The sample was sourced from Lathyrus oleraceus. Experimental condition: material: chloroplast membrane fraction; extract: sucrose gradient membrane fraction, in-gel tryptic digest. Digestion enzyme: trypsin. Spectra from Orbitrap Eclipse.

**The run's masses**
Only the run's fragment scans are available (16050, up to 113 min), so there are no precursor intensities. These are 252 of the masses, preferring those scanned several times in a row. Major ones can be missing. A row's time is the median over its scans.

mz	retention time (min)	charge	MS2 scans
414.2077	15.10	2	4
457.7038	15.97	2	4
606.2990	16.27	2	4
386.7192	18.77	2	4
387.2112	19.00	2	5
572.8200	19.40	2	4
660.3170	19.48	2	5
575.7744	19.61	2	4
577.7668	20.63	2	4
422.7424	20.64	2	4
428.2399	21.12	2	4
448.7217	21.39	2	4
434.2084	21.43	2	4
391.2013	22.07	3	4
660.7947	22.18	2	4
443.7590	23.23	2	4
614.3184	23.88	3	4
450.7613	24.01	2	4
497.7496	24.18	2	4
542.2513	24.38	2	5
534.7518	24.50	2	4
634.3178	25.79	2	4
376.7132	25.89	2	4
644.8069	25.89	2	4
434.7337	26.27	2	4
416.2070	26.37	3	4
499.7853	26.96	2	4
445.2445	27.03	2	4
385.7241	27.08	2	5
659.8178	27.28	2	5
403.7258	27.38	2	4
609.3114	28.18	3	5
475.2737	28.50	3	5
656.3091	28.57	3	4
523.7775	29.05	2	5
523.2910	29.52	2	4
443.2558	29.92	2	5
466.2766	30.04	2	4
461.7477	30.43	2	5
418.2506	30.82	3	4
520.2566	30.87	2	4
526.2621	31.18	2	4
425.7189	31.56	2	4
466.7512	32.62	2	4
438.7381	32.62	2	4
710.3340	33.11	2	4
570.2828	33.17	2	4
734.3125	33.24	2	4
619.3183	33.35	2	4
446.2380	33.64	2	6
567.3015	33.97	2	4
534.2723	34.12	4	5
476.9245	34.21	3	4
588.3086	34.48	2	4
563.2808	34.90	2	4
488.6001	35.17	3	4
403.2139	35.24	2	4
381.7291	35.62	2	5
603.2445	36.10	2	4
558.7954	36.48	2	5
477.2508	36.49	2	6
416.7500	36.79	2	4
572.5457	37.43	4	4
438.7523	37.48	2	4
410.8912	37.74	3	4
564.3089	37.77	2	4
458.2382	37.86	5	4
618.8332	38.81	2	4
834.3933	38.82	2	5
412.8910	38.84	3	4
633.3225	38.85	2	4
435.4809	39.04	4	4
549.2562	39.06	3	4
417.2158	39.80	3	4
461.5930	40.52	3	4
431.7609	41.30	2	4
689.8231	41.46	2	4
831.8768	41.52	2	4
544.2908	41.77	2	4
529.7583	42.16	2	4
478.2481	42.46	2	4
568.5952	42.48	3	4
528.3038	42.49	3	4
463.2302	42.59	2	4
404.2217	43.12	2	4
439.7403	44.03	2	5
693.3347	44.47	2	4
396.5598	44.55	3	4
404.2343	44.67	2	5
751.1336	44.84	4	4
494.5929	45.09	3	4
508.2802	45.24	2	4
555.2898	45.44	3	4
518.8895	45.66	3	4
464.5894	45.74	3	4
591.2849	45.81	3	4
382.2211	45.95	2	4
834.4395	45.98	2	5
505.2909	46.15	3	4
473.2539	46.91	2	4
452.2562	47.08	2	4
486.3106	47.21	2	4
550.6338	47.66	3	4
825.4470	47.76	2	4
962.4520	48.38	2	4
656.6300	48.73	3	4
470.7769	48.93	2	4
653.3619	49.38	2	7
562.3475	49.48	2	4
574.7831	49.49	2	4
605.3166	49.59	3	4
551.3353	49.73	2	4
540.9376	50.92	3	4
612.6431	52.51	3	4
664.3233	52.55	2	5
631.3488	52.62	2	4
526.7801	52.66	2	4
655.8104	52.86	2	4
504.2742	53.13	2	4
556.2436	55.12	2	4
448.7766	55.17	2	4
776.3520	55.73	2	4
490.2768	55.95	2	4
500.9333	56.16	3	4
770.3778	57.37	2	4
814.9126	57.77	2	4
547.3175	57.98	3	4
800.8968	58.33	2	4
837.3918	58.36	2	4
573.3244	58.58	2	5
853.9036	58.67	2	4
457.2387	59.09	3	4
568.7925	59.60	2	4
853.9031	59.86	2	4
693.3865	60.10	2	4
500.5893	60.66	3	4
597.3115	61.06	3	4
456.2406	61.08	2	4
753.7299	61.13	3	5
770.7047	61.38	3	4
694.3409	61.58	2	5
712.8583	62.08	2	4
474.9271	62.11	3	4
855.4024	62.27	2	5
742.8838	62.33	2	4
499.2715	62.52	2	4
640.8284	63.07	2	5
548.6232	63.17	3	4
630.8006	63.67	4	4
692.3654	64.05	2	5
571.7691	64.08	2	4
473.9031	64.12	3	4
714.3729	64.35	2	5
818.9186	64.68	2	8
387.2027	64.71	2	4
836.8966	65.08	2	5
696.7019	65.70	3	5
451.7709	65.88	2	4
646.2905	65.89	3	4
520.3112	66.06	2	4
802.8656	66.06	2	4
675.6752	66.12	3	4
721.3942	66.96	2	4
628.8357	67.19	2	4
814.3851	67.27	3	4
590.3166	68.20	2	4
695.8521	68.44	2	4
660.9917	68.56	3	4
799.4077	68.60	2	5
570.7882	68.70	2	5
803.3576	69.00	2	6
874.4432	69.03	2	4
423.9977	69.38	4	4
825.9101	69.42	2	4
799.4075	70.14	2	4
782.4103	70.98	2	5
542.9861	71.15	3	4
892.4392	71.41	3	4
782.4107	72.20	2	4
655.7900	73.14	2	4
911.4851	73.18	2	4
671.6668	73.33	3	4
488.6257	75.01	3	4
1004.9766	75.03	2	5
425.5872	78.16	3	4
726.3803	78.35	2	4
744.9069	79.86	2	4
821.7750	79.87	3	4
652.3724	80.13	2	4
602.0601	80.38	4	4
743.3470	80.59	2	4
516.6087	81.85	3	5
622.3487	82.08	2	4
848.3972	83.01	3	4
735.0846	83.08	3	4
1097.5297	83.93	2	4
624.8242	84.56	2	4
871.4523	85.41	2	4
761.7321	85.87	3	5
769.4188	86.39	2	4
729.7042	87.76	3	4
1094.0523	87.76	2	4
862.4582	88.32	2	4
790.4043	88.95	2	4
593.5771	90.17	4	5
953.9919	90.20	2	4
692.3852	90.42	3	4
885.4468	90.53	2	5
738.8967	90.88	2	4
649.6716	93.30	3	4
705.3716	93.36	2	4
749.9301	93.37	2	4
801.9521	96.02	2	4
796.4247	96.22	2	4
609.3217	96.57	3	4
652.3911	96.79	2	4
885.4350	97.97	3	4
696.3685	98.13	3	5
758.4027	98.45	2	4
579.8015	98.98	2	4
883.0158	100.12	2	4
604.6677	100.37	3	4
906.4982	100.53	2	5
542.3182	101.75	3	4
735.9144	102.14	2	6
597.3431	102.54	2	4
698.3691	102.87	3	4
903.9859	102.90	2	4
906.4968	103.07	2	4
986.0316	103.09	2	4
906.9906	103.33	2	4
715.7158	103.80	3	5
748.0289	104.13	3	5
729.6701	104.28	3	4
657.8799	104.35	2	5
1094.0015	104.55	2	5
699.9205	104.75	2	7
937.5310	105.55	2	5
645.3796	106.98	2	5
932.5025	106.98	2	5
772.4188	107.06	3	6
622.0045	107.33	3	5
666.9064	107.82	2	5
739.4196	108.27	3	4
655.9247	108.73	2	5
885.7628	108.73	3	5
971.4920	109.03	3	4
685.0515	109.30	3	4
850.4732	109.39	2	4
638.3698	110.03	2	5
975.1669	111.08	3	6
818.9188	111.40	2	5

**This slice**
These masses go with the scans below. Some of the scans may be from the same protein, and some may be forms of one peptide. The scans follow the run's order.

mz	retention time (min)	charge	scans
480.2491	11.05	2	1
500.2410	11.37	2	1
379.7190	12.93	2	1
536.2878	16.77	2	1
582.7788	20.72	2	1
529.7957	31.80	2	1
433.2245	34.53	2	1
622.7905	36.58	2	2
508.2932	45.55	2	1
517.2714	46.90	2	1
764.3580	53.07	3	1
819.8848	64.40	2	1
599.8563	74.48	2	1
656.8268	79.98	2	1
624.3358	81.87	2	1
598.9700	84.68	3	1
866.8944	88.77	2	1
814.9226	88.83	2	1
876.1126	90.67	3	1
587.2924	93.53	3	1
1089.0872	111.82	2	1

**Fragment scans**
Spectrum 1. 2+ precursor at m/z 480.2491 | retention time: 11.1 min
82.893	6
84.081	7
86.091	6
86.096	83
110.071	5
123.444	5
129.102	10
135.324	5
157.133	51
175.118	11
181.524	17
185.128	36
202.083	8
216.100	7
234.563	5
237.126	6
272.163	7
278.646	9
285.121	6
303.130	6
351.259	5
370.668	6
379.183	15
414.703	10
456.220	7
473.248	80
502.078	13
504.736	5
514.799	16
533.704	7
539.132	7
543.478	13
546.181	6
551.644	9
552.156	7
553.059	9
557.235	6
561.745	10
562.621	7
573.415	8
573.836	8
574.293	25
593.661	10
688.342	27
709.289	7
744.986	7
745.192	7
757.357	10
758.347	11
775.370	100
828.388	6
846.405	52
Fragment annotation: [(86.096, "Imm-L/I"), (157.133, "a2"), (175.118, "y1"), (185.128, "b2"), (202.083, "SN internal"), (216.100, "NT internal"), (237.126, "y4²⁺"), (272.163, "b3"), (278.646, "y5-H2O²⁺"), (285.121, "SNT-H2O internal"), (303.130, "SNT internal"), (379.183, "y7-H2O²⁺"), (414.703, "y8-H2O²⁺"), (456.220, "y4-NH3"), (473.248, "y4"), (574.293, "y5"), (688.342, "y6"), (757.357, "y7-H2O"), (758.347, "y7-NH3"), (775.370, "y7"), (828.388, "y8-H2O"), (846.405, "y8")]
Possible sequences: {"IASNTPSNR": 0.99}

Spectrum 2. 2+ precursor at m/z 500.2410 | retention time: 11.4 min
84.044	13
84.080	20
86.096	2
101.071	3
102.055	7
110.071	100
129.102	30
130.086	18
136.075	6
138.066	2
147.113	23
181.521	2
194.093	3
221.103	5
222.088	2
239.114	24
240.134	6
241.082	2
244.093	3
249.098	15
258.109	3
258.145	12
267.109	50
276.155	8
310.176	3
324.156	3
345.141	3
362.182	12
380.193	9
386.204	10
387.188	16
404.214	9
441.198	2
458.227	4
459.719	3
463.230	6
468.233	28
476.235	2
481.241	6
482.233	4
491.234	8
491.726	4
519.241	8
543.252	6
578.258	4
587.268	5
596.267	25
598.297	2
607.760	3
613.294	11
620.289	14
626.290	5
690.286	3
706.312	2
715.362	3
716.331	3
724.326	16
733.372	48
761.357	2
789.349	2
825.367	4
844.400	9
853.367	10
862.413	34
Fragment annotation: [(84.044, "Imm-E-H2O"), (84.080, "Imm-K-NH3"), (86.096, "Imm-L/I"), (101.071, "Imm-Q"), (102.055, "Imm-E"), (110.071, "Imm-H"), (129.102, "y1-H2O"), (130.086, "y1-NH3"), (147.113, "y1"), (239.114, "a2"), (244.093, "DQ internal"), (249.098, "b2-H2O"), (258.109, "QE internal"), (258.145, "y2-H2O"), (267.109, "b2"), (276.155, "y2"), (345.141, "TDQ internal"), (362.182, "b3-H2O"), (380.193, "b3"), (386.204, "y3-H2O"), (387.188, "y3-NH3"), (404.214, "y3"), (458.227, "LTDQ internal"), (463.230, "b4-H2O"), (481.241, "b4"), (491.234, "precursor-H2O²⁺"), (491.726, "precursor-NH3²⁺"), (519.241, "y4"), (578.258, "b5-H2O"), (596.267, "b5"), (620.289, "y5"), (706.312, "b6-H2O"), (715.362, "y6-H2O"), (724.326, "b6"), (733.372, "y6"), (825.367, "a7"), (844.400, "y7-H2O"), (853.367, "b7"), (862.413, "y7")]
Possible sequences: {"HELTDQEK": 0.99}

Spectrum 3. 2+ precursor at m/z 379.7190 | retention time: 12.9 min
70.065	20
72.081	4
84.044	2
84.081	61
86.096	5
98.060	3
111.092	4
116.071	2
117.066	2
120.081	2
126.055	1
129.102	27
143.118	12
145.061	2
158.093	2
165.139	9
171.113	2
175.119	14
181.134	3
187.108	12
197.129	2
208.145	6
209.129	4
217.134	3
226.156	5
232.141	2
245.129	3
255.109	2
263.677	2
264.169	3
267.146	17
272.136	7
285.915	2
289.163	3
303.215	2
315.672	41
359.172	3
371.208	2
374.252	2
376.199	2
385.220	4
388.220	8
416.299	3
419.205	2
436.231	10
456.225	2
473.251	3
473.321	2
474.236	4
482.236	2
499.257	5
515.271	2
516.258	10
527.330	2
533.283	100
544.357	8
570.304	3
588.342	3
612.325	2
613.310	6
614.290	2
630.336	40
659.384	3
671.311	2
Fragment annotation: -
Possible sequences: unknown

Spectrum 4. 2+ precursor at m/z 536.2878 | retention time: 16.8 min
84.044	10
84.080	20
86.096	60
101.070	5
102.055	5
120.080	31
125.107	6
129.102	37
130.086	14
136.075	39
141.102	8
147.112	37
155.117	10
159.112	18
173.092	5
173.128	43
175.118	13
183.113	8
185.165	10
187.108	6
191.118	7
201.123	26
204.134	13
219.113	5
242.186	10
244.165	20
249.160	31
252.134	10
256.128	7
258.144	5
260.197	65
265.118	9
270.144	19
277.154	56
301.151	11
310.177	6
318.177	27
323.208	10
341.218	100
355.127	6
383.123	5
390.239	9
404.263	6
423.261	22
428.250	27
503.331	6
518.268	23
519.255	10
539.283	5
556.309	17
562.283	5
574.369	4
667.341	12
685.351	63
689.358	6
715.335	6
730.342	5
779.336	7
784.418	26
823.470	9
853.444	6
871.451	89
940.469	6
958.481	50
Fragment annotation: [(84.044, "Imm-E-H2O"), (84.080, "Imm-K-NH3"), (86.096, "Imm-L/I"), (101.070, "Imm-Q"), (102.055, "Imm-E"), (129.102, "y1-H2O"), (130.086, "y1-NH3"), (147.112, "y1"), (159.112, "SV-CO internal"), (173.128, "a2"), (183.113, "b2-H2O"), (187.108, "SV internal"), (201.123, "b2"), (244.165, "y2"), (270.144, "b3-H2O"), (323.208, "y3-H2O"), (341.218, "y3"), (428.250, "y4"), (539.283, "y5-NH3"), (556.309, "y5"), (667.341, "y6-H2O"), (685.351, "y6"), (784.418, "y7"), (853.444, "y8-H2O"), (871.451, "y8"), (940.469, "y9-H2O"), (958.481, "y9")]
Possible sequences: {"LSSVEQSPPK": 0.99}

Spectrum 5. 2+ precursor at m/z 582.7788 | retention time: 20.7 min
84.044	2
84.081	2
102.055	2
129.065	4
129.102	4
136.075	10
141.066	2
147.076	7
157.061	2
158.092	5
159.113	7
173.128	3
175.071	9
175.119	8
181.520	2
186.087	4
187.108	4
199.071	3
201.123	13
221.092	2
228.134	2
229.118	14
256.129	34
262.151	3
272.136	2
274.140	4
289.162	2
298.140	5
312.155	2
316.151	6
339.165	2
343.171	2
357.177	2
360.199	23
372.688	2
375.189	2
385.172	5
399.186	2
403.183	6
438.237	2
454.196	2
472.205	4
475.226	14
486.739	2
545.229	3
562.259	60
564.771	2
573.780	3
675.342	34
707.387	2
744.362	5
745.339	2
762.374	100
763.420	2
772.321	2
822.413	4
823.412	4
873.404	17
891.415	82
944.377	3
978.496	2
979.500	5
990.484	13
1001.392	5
Fragment annotation: [(84.044, "Imm-E-H2O"), (102.055, "Imm-E"), (147.076, "a2"), (157.061, "b2-H2O"), (158.092, "y1-NH3"), (159.113, "SV-CO internal"), (173.128, "SL-CO internal"), (175.071, "b2"), (175.119, "y1"), (186.087, "AN internal"), (187.108, "SV internal"), (201.123, "SL internal"), (229.118, "VE internal"), (256.129, "b3-H2O"), (272.136, "y2-NH3"), (274.140, "b3"), (289.162, "y2"), (298.140, "SVE-H2O internal"), (316.151, "SVE internal"), (343.171, "y3-NH3"), (360.199, "y3"), (372.688, "y7-H2O²⁺"), (375.189, "a4"), (385.172, "b4-H2O"), (403.183, "b4"), (472.205, "b5-H2O"), (475.226, "y4"), (486.739, "y9-H2O²⁺"), (545.229, "y5-NH3"), (562.259, "y5"), (675.342, "y6"), (744.362, "y7-H2O"), (762.374, "y7"), (873.404, "y8-H2O"), (891.415, "y8"), (990.484, "y9")]
Possible sequences: {"SSVESLSDANR": 0.99}

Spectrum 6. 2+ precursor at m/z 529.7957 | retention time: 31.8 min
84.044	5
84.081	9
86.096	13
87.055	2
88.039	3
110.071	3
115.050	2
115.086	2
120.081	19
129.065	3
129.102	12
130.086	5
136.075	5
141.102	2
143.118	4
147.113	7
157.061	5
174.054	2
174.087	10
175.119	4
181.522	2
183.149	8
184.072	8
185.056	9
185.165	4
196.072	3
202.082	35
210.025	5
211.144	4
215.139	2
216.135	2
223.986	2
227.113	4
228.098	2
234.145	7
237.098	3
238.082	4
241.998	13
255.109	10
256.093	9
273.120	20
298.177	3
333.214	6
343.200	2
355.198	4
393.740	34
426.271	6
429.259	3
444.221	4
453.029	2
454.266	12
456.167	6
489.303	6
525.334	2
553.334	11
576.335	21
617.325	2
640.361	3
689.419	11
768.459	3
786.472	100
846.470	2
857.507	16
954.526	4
Fragment annotation: [(84.081, "Imm-K-NH3"), (86.096, "Imm-L/I"), (87.055, "a1"), (129.102, "y1-H2O"), (130.086, "y1-NH3"), (147.113, "y1"), (174.087, "a2"), (183.149, "PL-CO internal"), (184.072, "b2-H2O"), (185.056, "b2-NH3"), (202.082, "b2"), (211.144, "PL internal"), (216.135, "y2-H2O"), (234.145, "y2"), (255.109, "b3-H2O"), (256.093, "b3-NH3"), (273.120, "b3"), (298.177, "PLS internal"), (333.214, "y3"), (343.200, "SGVV internal"), (355.198, "PLSG internal"), (393.740, "y8²⁺"), (429.259, "y9²⁺"), (454.266, "PLSGV internal"), (489.303, "y5"), (553.334, "PLSGVV internal"), (576.335, "y6"), (689.419, "y7"), (768.459, "y8-H2O"), (786.472, "y8"), (857.507, "y9")]
Possible sequences: {"NSAPLSGVVSK": 0.99}

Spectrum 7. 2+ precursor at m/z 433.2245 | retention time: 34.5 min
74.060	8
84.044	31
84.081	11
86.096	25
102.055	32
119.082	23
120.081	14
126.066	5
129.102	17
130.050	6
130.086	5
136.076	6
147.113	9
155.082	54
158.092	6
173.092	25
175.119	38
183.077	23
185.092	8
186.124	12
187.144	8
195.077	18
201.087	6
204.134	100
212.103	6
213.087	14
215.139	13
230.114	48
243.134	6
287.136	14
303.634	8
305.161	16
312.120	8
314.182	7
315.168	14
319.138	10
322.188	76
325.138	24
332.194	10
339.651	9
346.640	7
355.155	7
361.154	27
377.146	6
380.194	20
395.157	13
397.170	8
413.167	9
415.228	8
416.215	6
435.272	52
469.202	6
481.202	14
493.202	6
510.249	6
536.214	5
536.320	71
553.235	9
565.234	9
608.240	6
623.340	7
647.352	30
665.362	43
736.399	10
Fragment annotation: [(74.060, "Imm-T"), (84.044, "Imm-E-H2O"), (86.096, "Imm-L/I"), (102.055, "a1"), (120.081, "Imm-F"), (158.092, "y1-NH3"), (173.092, "a2"), (175.119, "y1"), (183.077, "b2-H2O"), (187.144, "TL-CO internal"), (201.087, "b2"), (215.139, "TL internal"), (305.161, "y2-NH3"), (312.120, "b3-H2O"), (322.188, "y2"), (413.167, "b4-H2O"), (435.272, "y3"), (536.320, "y4"), (647.352, "y5-H2O"), (665.362, "y5"), (736.399, "y6")]
Possible sequences: {"EAETLFR": 0.99}

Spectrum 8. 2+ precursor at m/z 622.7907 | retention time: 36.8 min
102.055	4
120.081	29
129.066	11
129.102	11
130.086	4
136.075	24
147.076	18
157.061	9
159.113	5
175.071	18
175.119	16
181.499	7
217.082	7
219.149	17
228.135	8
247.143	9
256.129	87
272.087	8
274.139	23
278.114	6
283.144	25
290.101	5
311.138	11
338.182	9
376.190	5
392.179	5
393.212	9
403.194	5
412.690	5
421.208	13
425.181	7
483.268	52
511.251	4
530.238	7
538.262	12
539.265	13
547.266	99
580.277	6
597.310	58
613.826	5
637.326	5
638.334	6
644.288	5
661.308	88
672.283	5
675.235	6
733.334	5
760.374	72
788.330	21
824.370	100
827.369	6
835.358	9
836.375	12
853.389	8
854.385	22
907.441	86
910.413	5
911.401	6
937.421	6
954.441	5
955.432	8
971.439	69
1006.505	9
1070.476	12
Fragment annotation: [(120.081, "Imm-F"), (136.075, "Imm-Y"), (147.076, "a2"), (157.061, "b2-H2O"), (175.071, "b2"), (175.119, "y1"), (219.149, "VF-CO internal"), (247.143, "VF internal"), (256.129, "b3-H2O"), (274.139, "b3"), (278.114, "YN internal"), (283.144, "FY-CO internal"), (311.138, "FY internal"), (393.212, "a4"), (403.194, "b4-H2O"), (412.690, "y6²⁺"), (421.208, "b4"), (425.181, "FYN internal"), (483.268, "y4-CH4SO"), (530.238, "y4-NH3"), (547.266, "y4"), (597.310, "y5-CH4SO"), (644.288, "y5-NH3"), (661.308, "y5"), (760.374, "y6-CH4SO"), (824.370, "y6"), (907.441, "y7-CH4SO"), (971.439, "y7"), (1006.505, "y8-CH4SO")]
Possible sequences: {"SSVFYNPQM(+15.99)R": 0.99}

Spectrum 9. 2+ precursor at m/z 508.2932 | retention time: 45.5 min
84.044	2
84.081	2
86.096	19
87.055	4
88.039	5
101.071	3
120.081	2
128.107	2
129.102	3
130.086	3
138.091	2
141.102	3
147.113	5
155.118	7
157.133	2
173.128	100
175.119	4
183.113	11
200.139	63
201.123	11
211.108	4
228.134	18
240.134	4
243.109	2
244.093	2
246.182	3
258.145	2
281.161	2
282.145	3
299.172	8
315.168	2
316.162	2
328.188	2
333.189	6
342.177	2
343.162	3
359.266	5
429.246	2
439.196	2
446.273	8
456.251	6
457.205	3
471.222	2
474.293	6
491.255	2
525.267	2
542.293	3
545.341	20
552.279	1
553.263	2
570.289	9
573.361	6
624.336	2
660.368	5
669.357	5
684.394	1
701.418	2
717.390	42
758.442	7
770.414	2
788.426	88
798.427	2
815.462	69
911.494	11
Fragment annotation: [(84.044, "Imm-Q-NH3"), (84.081, "Imm-K-NH3"), (86.096, "Imm-L/I"), (88.039, "Imm-D"), (101.071, "Imm-Q"), (129.102, "y1-H2O"), (130.086, "y1-NH3"), (147.113, "y1"), (173.128, "a2"), (183.113, "b2-H2O"), (201.123, "b2"), (240.134, "b3-H2O"), (243.109, "GGQ internal"), (246.182, "y2"), (258.145, "b3"), (315.168, "b4"), (328.188, "VDL internal"), (342.177, "GGQV internal"), (343.162, "QVD internal"), (359.266, "y3"), (474.293, "y4"), (525.267, "b6-NH3"), (542.293, "b6"), (573.361, "y5"), (684.394, "y6-NH3"), (701.418, "y6"), (758.442, "y7"), (815.462, "y8")]
Possible sequences: {"SLGGQVDLVK": 0.99}
Likely interfering peptide: NLAGDVIGTR, 2+, precursor 508.28. Ions: y1 175.119, b2 228.134, b3 299.172, y3 333.189, y4 446.273, b5 471.222, y5 545.341, b6 570.289, y6 660.368, y7 717.390, y8 788.426

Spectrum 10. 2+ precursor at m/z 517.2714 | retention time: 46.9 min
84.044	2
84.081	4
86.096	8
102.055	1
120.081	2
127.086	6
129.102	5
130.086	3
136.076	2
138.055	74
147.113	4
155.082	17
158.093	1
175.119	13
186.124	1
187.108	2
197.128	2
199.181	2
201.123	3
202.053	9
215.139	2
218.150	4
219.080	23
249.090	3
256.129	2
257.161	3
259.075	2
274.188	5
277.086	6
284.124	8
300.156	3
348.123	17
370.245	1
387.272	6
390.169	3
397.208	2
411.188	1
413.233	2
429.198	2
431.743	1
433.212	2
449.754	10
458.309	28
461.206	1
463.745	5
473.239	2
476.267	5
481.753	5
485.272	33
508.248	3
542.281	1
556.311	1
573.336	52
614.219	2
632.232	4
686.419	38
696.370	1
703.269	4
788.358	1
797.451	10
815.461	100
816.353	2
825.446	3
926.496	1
Fragment annotation: [(84.044, "Imm-E-H2O"), (86.096, "Imm-L/I"), (102.055, "Imm-E"), (155.082, "b2-CH4SO"), (158.093, "y1-NH3"), (175.119, "y1"), (219.080, "b2"), (249.090, "M(+15.99)E-CO internal"), (257.161, "y2-NH3"), (259.075, "M(+15.99)E-H2O internal"), (274.188, "y2"), (277.086, "M(+15.99)E internal"), (284.124, "b3-CH4SO"), (300.156, "IDA internal"), (348.123, "b3"), (370.245, "y3-NH3"), (387.272, "y3"), (390.169, "M(+15.99)EI internal"), (397.208, "b4-CH4SO"), (429.198, "EIDA internal"), (433.212, "a4"), (449.754, "y8-CH4SO²⁺"), (458.309, "y4"), (461.206, "b4"), (473.239, "y8-NH3²⁺"), (481.753, "y8²⁺"), (485.272, "precursor-CH4SO²⁺"), (556.311, "y5-NH3"), (573.336, "y5"), (686.419, "y6"), (797.451, "y7-H2O"), (815.461, "y7")]
Possible sequences: {"AM(+15.99)EIDALVR": 0.99}

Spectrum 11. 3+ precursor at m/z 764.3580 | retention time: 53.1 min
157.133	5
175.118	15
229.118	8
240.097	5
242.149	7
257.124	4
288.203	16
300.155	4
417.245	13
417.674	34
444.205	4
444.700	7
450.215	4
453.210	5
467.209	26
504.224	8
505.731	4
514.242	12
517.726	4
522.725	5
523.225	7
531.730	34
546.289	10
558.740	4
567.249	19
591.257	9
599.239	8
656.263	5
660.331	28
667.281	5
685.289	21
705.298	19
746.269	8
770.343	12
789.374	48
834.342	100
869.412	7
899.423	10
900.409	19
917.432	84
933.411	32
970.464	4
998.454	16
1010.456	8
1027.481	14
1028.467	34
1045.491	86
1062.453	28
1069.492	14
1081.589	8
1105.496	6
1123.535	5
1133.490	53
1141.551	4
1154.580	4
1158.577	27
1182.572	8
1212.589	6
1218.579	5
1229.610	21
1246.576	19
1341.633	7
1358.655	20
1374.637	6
Fragment annotation: [(175.118, "y1"), (229.118, "EV internal"), (242.149, "LQ internal"), (257.124, "QQ internal"), (288.203, "y2"), (300.155, "VEA internal"), (417.245, "y3"), (417.674, "b7²⁺"), (450.215, "y7-H2O²⁺"), (467.209, "b8²⁺"), (504.224, "b4"), (514.242, "y8-H2O²⁺"), (522.725, "b9-H2O²⁺"), (531.730, "b9²⁺"), (546.289, "y4"), (558.740, "b10-NH3²⁺"), (567.249, "b10²⁺"), (591.257, "b5"), (660.331, "y5"), (705.298, "b6"), (770.343, "b7-CH4SO"), (789.374, "y6"), (834.342, "b7"), (869.412, "b8-CH4SO"), (899.423, "y7-H2O"), (900.409, "y7-NH3"), (917.432, "y7"), (933.411, "b8"), (998.454, "b9-CH4SO"), (1027.481, "y8-H2O"), (1028.467, "y8-NH3"), (1045.491, "y8"), (1062.453, "b9"), (1069.492, "b10-CH4SO"), (1105.496, "a10"), (1133.490, "b10"), (1141.551, "y9-NH3"), (1158.577, "y9"), (1182.572, "b11-CH4SO"), (1212.589, "y10-NH3"), (1218.579, "a11"), (1229.610, "y10"), (1246.576, "b11"), (1341.633, "y11-NH3"), (1358.655, "y11"), (1374.637, "b12")]
Possible sequences: {"RM(+15.99)EASNEVEALQQENEELR": 0.99}

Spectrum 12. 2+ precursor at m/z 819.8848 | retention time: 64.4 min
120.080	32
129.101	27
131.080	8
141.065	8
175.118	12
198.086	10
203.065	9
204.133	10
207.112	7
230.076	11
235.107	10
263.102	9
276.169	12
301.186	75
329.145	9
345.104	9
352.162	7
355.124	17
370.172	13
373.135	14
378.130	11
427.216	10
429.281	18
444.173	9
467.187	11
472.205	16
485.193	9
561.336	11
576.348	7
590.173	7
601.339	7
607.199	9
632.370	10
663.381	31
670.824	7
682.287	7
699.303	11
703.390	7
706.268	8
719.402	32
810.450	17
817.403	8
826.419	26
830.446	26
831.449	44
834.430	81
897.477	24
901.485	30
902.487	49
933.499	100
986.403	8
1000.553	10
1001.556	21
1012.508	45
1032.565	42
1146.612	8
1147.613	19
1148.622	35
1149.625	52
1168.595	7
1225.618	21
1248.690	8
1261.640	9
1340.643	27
Fragment annotation: -
Possible sequences: none found
Seems to contain ions of: FDDNNVVDSASTVVR, 2+, precursor 819.39. Ions: y1 175.118, b2 263.102, b3 378.130, y5 561.336, y6 632.370, y7 719.402, y8 834.430, y9 933.499, y10 1032.565, y11 1146.612

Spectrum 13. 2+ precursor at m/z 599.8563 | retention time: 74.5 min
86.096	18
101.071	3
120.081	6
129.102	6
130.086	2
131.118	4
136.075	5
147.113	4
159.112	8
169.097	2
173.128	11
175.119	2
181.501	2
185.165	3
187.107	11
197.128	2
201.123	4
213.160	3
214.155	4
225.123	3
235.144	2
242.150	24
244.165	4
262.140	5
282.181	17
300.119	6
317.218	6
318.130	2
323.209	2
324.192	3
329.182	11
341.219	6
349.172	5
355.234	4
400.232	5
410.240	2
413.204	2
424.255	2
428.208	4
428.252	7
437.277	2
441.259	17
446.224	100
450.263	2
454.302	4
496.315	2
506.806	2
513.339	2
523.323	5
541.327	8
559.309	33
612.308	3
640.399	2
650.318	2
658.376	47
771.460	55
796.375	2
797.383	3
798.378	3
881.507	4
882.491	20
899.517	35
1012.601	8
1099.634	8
Fragment annotation: [(86.096, "Imm-L/I"), (101.071, "Imm-Q"), (129.102, "y1-H2O"), (130.086, "y1-NH3"), (147.113, "y1"), (159.112, "a2"), (169.097, "b2-H2O"), (173.128, "SI-CO internal"), (185.165, "IV-CO internal"), (187.107, "b2"), (201.123, "SI internal"), (213.160, "IV internal"), (214.155, "IQ-CO internal"), (242.150, "IQ internal"), (262.140, "y2"), (282.181, "b3-H2O"), (300.119, "PSD internal"), (329.182, "SIQ internal"), (341.219, "QIV internal"), (349.172, "y3"), (355.234, "IQI internal"), (410.240, "b4-H2O"), (413.204, "LPSD internal"), (428.252, "b4"), (441.259, "y8-H2O²⁺"), (446.224, "y4"), (450.263, "y8²⁺"), (454.302, "IQIV internal"), (506.806, "y9²⁺"), (523.323, "b5-H2O"), (559.309, "y5"), (640.399, "b6"), (658.376, "y6"), (771.460, "y7"), (881.507, "y8-H2O"), (882.491, "y8-NH3"), (899.517, "y8"), (1012.601, "y9"), (1099.634, "y10")]
Possible sequences: {"VSIQIVLPSDK": 0.99}

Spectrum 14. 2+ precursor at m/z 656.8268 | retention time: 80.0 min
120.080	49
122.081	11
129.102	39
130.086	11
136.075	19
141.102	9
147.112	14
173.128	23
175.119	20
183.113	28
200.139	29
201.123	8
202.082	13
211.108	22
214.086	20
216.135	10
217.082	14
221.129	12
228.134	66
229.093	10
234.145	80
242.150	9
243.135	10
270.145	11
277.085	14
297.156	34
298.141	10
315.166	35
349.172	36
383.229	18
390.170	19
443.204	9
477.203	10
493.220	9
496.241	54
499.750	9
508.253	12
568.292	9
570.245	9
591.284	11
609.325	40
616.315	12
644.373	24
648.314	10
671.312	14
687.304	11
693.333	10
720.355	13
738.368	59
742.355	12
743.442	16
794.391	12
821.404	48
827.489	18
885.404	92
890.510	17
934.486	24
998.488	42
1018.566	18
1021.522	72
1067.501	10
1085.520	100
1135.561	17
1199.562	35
Fragment annotation: [(120.080, "Imm-F"), (129.102, "y1-H2O"), (130.086, "y1-NH3"), (147.112, "y1"), (173.128, "SL-CO internal"), (183.113, "SL-H2O internal"), (200.139, "a2"), (201.123, "SL internal"), (202.082, "NS internal"), (211.108, "b2-NH3"), (216.135, "y2-H2O"), (228.134, "b2"), (234.145, "y2"), (243.135, "EL internal"), (277.085, "M(+15.99)E internal"), (297.156, "b3-H2O"), (298.141, "b3-NH3"), (315.166, "b3"), (349.172, "y3"), (390.170, "LM(+15.99)E internal"), (443.204, "y7²⁺"), (477.203, "SLM(+15.99)E internal"), (496.241, "y4"), (499.750, "y8²⁺"), (591.284, "y10-H2O²⁺"), (609.325, "y5"), (648.314, "precursor-NH3²⁺"), (687.304, "b6-NH3"), (720.355, "y6-H2O"), (738.368, "y6"), (821.404, "y7-CH4SO"), (885.404, "y7"), (934.486, "y8-CH4SO"), (998.488, "y8"), (1021.522, "y9-CH4SO"), (1067.501, "y9-H2O"), (1085.520, "y9"), (1135.561, "y10-CH4SO"), (1199.562, "y10")]
Possible sequences: {"INSLM(+15.99)ELFDSK": 0.99}

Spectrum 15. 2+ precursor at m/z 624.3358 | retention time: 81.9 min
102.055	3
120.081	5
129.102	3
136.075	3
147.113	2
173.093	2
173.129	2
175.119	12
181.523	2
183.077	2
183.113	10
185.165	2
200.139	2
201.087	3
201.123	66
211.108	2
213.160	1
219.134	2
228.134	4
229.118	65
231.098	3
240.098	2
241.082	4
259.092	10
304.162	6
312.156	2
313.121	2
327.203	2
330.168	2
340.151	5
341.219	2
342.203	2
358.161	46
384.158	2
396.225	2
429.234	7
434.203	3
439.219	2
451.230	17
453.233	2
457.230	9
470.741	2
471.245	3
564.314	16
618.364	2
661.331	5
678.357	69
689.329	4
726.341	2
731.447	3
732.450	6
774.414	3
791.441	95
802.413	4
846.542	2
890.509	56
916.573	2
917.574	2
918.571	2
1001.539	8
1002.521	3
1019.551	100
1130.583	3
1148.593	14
Fragment annotation: [(102.055, "Imm-E"), (120.081, "Imm-F"), (175.119, "y1"), (185.165, "VI-CO internal"), (200.139, "IN-CO internal"), (201.123, "a2"), (211.108, "b2-H2O"), (213.160, "VI internal"), (228.134, "IN internal"), (229.118, "b2"), (231.098, "EE-CO internal"), (241.082, "EE-H2O internal"), (259.092, "EE internal"), (304.162, "y2"), (327.203, "VIN internal"), (330.168, "a3"), (340.151, "b3-H2O"), (341.219, "INL internal"), (342.203, "EVI internal"), (358.161, "b3"), (396.225, "y6²⁺"), (429.234, "a4"), (434.203, "y3-NH3"), (439.219, "b4-H2O"), (451.230, "y3"), (457.230, "b4"), (471.245, "EEVI internal"), (564.314, "y4"), (661.331, "y5-NH3"), (678.357, "y5"), (774.414, "y6-NH3"), (791.441, "y6"), (890.509, "y7"), (1001.539, "y8-H2O"), (1002.521, "y8-NH3"), (1019.551, "y8"), (1130.583, "y9-H2O"), (1148.593, "y9")]
Possible sequences: {"VEEVINLFER": 0.99}

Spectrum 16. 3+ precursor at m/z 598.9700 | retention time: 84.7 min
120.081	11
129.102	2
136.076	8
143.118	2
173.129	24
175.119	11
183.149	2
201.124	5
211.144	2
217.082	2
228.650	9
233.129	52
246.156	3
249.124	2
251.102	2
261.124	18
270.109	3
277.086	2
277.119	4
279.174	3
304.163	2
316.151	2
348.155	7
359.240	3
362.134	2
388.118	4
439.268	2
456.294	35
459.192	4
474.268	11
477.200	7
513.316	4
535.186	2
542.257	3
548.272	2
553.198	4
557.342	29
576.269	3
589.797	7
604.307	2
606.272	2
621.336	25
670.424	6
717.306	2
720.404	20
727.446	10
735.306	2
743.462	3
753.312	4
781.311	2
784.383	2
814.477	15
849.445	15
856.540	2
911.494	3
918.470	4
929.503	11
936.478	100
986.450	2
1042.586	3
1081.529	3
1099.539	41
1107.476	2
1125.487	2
Fragment annotation: [(120.081, "Imm-F"), (173.129, "a2"), (175.119, "y1"), (201.124, "b2"), (228.650, "y4²⁺"), (246.156, "y2"), (279.174, "y5²⁺"), (316.151, "IDS internal"), (359.240, "y3"), (439.268, "y4-NH3"), (456.294, "y4"), (553.198, "FEEM(+15.99) internal"), (557.342, "y5"), (606.272, "b5"), (670.424, "y6"), (727.446, "y7"), (735.306, "b6-H2O"), (753.312, "b6"), (814.477, "y8"), (911.494, "y9-H2O"), (929.503, "y9"), (1042.586, "y10"), (1107.476, "b10-H2O"), (1125.487, "b10")]
Possible sequences: {"SLFEEM(+15.99)IDSGITPIAR": 0.99}

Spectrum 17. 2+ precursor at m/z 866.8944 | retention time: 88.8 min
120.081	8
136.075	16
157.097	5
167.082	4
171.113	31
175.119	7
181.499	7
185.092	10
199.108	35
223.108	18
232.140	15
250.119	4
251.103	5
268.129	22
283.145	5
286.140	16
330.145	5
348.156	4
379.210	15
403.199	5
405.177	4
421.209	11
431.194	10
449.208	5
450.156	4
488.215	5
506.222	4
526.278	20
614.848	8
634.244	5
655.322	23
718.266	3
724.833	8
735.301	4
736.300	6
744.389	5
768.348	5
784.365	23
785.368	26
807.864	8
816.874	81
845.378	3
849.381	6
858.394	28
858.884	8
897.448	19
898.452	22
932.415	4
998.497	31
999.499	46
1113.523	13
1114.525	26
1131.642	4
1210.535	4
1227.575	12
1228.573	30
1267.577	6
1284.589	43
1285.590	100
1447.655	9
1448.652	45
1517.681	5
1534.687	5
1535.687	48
Fragment annotation: [(120.081, "Imm-F"), (136.075, "Imm-Y"), (157.097, "PS-CO internal"), (167.082, "PS-H2O internal"), (171.113, "a2"), (175.119, "y1"), (185.092, "PS internal"), (199.108, "b2"), (223.108, "SY-CO internal"), (232.140, "y2"), (251.103, "SY internal"), (268.129, "b3-H2O"), (286.140, "b3"), (330.145, "PSY-H2O internal"), (348.156, "PSY internal"), (379.210, "y3"), (405.177, "PSYG internal"), (421.209, "a4"), (431.194, "b4-H2O"), (449.208, "b4"), (488.215, "b5-H2O"), (506.222, "b5"), (526.278, "y4"), (634.244, "PSYGND internal"), (655.322, "y5"), (718.266, "b7-NH3"), (735.301, "b7"), (784.365, "y6"), (807.864, "y14-NH3²⁺"), (897.448, "y7"), (898.452, "y7 iso1"), (998.497, "y8"), (1113.523, "y9"), (1210.535, "y10-NH3"), (1227.575, "y10"), (1284.589, "y11"), (1447.655, "y12"), (1534.687, "y13")]
Possible sequences: {"TPSYGNDTLEEFFGR": 0.99}

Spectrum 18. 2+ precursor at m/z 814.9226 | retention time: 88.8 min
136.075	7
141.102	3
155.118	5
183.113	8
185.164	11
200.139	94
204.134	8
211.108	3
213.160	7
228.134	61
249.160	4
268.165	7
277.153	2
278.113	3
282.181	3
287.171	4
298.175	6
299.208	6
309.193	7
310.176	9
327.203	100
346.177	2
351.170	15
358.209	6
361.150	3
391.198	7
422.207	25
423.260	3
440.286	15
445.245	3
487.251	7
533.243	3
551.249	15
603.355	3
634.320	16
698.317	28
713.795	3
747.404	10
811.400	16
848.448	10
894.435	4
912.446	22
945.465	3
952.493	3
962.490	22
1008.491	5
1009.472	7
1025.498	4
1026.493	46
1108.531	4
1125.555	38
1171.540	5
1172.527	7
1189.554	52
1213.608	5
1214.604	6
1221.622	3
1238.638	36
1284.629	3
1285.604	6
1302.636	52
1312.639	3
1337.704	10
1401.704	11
Fragment annotation: [(136.075, "Imm-Y"), (185.164, "LV-CO internal"), (200.139, "a2"), (204.134, "y2"), (211.108, "b2-NH3"), (213.160, "LV internal"), (228.134, "b2"), (249.160, "LY-CO internal"), (277.153, "LY internal"), (278.113, "YN internal"), (287.171, "y3-CH4SO"), (299.208, "a3"), (309.193, "b3-H2O"), (310.176, "b3-NH3"), (327.203, "b3"), (351.170, "y3"), (358.209, "y4-CH4SO"), (391.198, "LYN internal"), (422.207, "y4"), (423.260, "b4-NH3"), (440.286, "b4"), (487.251, "y5-CH4SO"), (533.243, "y5-H2O"), (551.249, "y5"), (603.355, "b5"), (634.320, "y6-CH4SO"), (698.317, "y6"), (747.404, "y7-CH4SO"), (811.400, "y7"), (848.448, "y8-CH4SO"), (894.435, "y8-H2O"), (912.446, "y8"), (962.490, "y9-CH4SO"), (1009.472, "y9-NH3"), (1026.493, "y9"), (1125.555, "y10-CH4SO"), (1171.540, "y10-H2O"), (1172.527, "y10-NH3"), (1189.554, "y10"), (1238.638, "y11-CH4SO"), (1284.629, "y11-H2O"), (1285.604, "y11-NH3"), (1302.636, "y11"), (1337.704, "y12-CH4SO"), (1401.704, "y12")]
Possible sequences: {"NLVLYNTLFEAM(+15.99)GK": 0.99}

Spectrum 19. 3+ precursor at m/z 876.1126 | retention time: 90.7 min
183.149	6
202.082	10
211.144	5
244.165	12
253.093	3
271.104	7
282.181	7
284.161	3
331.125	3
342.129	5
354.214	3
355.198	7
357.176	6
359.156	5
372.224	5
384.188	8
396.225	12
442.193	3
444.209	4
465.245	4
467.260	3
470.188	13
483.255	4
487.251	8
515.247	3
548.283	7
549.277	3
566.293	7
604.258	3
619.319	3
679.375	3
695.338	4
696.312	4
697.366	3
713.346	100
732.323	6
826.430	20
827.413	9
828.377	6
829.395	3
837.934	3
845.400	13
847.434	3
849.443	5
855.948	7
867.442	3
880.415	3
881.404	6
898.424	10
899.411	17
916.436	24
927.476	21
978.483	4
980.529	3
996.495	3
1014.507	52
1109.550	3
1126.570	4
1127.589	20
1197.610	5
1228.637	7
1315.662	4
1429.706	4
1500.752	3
Fragment annotation: [(183.149, "PL-CO internal"), (202.082, "b2"), (211.144, "PL internal"), (244.165, "y2"), (271.104, "b3-H2O"), (282.181, "LAP internal"), (331.125, "SDQ internal"), (342.129, "PED internal"), (354.214, "y3-H2O"), (355.198, "y3-NH3"), (357.176, "y6²⁺"), (372.224, "y3"), (384.188, "b4-H2O"), (396.225, "PLAN internal"), (444.209, "LSDQ internal"), (470.188, "PEDQ internal"), (483.255, "PLANS internal"), (487.251, "y4"), (604.258, "b6"), (695.338, "y6-H2O"), (696.312, "y6-NH3"), (713.346, "y6"), (826.430, "y7"), (828.377, "b8-NH3"), (845.400, "b8"), (847.434, "y16-NH3²⁺"), (855.948, "y16²⁺"), (898.424, "b9-H2O"), (899.411, "b9-NH3"), (916.436, "b9"), (927.476, "y8"), (996.495, "y9-H2O"), (1014.507, "y9"), (1109.550, "b11-NH3"), (1126.570, "b11"), (1127.589, "y10"), (1197.610, "b12"), (1228.637, "y11"), (1315.662, "y12"), (1429.706, "y13"), (1500.752, "y14")]
Possible sequences: {"NSSLSDQLAPLANSTLSTLPEDQPK": 0.99}

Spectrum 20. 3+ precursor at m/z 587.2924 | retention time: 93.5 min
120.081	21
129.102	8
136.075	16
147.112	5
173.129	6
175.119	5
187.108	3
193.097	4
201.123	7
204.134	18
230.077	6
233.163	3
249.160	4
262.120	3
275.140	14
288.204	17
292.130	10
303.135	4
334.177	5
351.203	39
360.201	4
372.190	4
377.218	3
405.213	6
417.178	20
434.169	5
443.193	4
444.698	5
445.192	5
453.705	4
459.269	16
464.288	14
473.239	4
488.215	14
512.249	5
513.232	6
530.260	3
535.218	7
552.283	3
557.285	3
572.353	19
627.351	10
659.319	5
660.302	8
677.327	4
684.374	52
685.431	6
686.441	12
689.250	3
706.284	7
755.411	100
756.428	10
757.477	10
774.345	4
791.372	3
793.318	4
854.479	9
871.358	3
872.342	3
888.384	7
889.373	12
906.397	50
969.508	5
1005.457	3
Fragment annotation: [(120.081, "Imm-F"), (129.102, "y1-H2O"), (136.075, "Imm-Y"), (147.112, "y1"), (173.129, "a2"), (187.108, "y2-NH3"), (201.123, "b2"), (204.134, "y2"), (230.077, "ND internal"), (262.120, "FN internal"), (292.130, "AGY internal"), (334.177, "y3-NH3"), (351.203, "y3"), (372.190, "b4"), (405.213, "AGYI internal"), (434.169, "GFND internal"), (464.288, "y4"), (473.239, "b5"), (512.249, "b6-H2O"), (513.232, "b6-NH3"), (530.260, "b6"), (627.351, "y5"), (659.319, "b7-H2O"), (660.302, "b7-NH3"), (677.327, "b7"), (684.374, "y6"), (755.411, "y7"), (774.345, "b8-NH3"), (791.372, "b8"), (854.479, "y8"), (888.384, "b9-H2O"), (889.373, "b9-NH3"), (906.397, "b9"), (969.508, "y9"), (1005.457, "b10")]
Possible sequences: {"LSGNTGFNDVAGYIFGK": 0.99}

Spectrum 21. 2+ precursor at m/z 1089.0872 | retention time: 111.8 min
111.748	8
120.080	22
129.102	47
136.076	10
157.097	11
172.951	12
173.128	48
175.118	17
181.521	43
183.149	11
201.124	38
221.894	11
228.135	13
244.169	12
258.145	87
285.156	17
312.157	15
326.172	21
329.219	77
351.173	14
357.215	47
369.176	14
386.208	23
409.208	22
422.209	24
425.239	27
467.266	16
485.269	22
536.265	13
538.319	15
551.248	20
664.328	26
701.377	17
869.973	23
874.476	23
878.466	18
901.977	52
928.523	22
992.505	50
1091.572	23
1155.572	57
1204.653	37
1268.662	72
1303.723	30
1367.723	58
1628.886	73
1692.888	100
Fragment annotation: [(129.102, "y1-H2O"), (136.076, "Imm-Y"), (157.097, "GV internal"), (173.128, "a2"), (201.124, "b2"), (228.135, "VQ internal"), (258.145, "b3"), (285.156, "GVQ internal"), (326.172, "PDI internal"), (329.219, "a4"), (351.173, "y3"), (357.215, "b4"), (422.209, "y4"), (425.239, "PDIV internal"), (467.266, "b5-H2O"), (485.269, "b5"), (551.248, "y5"), (664.328, "y6"), (878.466, "y8"), (901.977, "y16-H2O²⁺"), (992.505, "y9"), (1091.572, "y10-CH4SO"), (1155.572, "y10"), (1204.653, "y11-CH4SO"), (1268.662, "y11"), (1303.723, "y12-CH4SO"), (1367.723, "y12"), (1628.886, "y15-CH4SO"), (1692.888, "y15")]
Possible sequences: {"SLGVQPDIVLYNTLLEAM(+15.99)GK": 0.90}

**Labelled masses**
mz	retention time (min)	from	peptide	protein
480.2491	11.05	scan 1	IASNTPSNR	rRNA methyltransferase 1, mitochondrial (A0A9D4VHX6)
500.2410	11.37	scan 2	HELTDQEK	C3H1-type domain-containing protein (A0A9D5AD63)
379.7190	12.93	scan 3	unlabelled	-
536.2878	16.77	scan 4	LSSVEQSPPK	SOUL heme-binding family protein (A0A9D5BA31)
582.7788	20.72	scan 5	SSVESLSDANR	rRNA methyltransferase 1, mitochondrial (A0A9D4VHX6)
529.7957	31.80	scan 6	NSAPLSGVVSK	rRNA methyltransferase 1, mitochondrial (A0A9D4VHX6)
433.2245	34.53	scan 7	EAETLFR	Smr domain-containing protein (A0A9D4XCW5)
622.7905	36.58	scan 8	SSVFYNPQM(+15.99)R	a variant or close relative of Smr domain-containing protein (A0A9D4XCW5)
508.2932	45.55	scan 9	SLGGQVDLVK	Divinyl chlorophyllide a 8-vinyl-reductase, chloroplastic (A0A9D5H074)
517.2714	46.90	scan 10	AM(+15.99)EIDALVR	Smr domain-containing protein (A0A9D4XCW5)
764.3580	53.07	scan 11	RM(+15.99)EASNEVEALQQENEELR	C3H1-type domain-containing protein (A0A9D5AD63)
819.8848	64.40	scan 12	unlabelled	-
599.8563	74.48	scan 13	VSIQIVLPSDK	SOUL heme-binding family protein (A0A9D5BA31)
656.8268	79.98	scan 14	INSLM(+15.99)ELFDSK	C3H1-type domain-containing protein (A0A9D5AD63)
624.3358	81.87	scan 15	VEEVINLFER	a variant or close relative of Smr domain-containing protein (A0A9D4XCW5)
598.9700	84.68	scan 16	SLFEEM(+15.99)IDSGITPIAR	a variant or close relative of Smr domain-containing protein (A0A9D4XCW5)
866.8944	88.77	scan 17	TPSYGNDTLEEFFGR	Divinyl chlorophyllide a 8-vinyl-reductase, chloroplastic (A0A9D5H074)
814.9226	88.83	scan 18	NLVLYNTLFEAM(+15.99)GK	a variant or close relative of Smr domain-containing protein (A0A9D4XCW5)
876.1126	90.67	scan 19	NSSLSDQLAPLANSTLSTLPEDQPK	a variant or close relative of Smr domain-containing protein (A0A9D4XCW5)
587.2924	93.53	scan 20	LSGNTGFNDVAGYIFGK	SOUL heme-binding family protein (A0A9D5BA31)
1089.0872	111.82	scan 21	SLGVQPDIVLYNTLLEAM(+15.99)GK	Smr domain-containing protein (A0A9D4XCW5)

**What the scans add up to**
- Scans 1, 5 and 6: 3 peptides of rRNA methyltransferase 1, mitochondrial (KIW84_070473, A0A9D4VHX6). These scans cover residues 183-191, 459-469 and 602-612 of its 616 residues.
- Scans 2, 11 and 14: 3 peptides of C3H1-type domain-containing protein (KIW84_065990, A0A9D5AD63). These scans cover residues 96-114, 386-393 and 408-418 of its 424 residues.
- Scans 4, 13 and 20: 3 peptides of SOUL heme-binding family protein (KIW84_010657, A0A9D5BA31). These scans cover residues 60-69, 250-266 and 291-301 of its 390 residues.
- Scans 7, 8, 10, 15, 16, 18, 19 and 21: 8 peptides of Smr domain-containing protein (KIW84_042401, A0A9D4XCW5) or of its close relatives.
- Scans 9 and 17: 2 peptides of Divinyl chlorophyllide a 8-vinyl-reductase, chloroplastic (KIW84_015046, A0A9D5H074). These scans cover residues 298-307 and 435-449 of its 477 residues.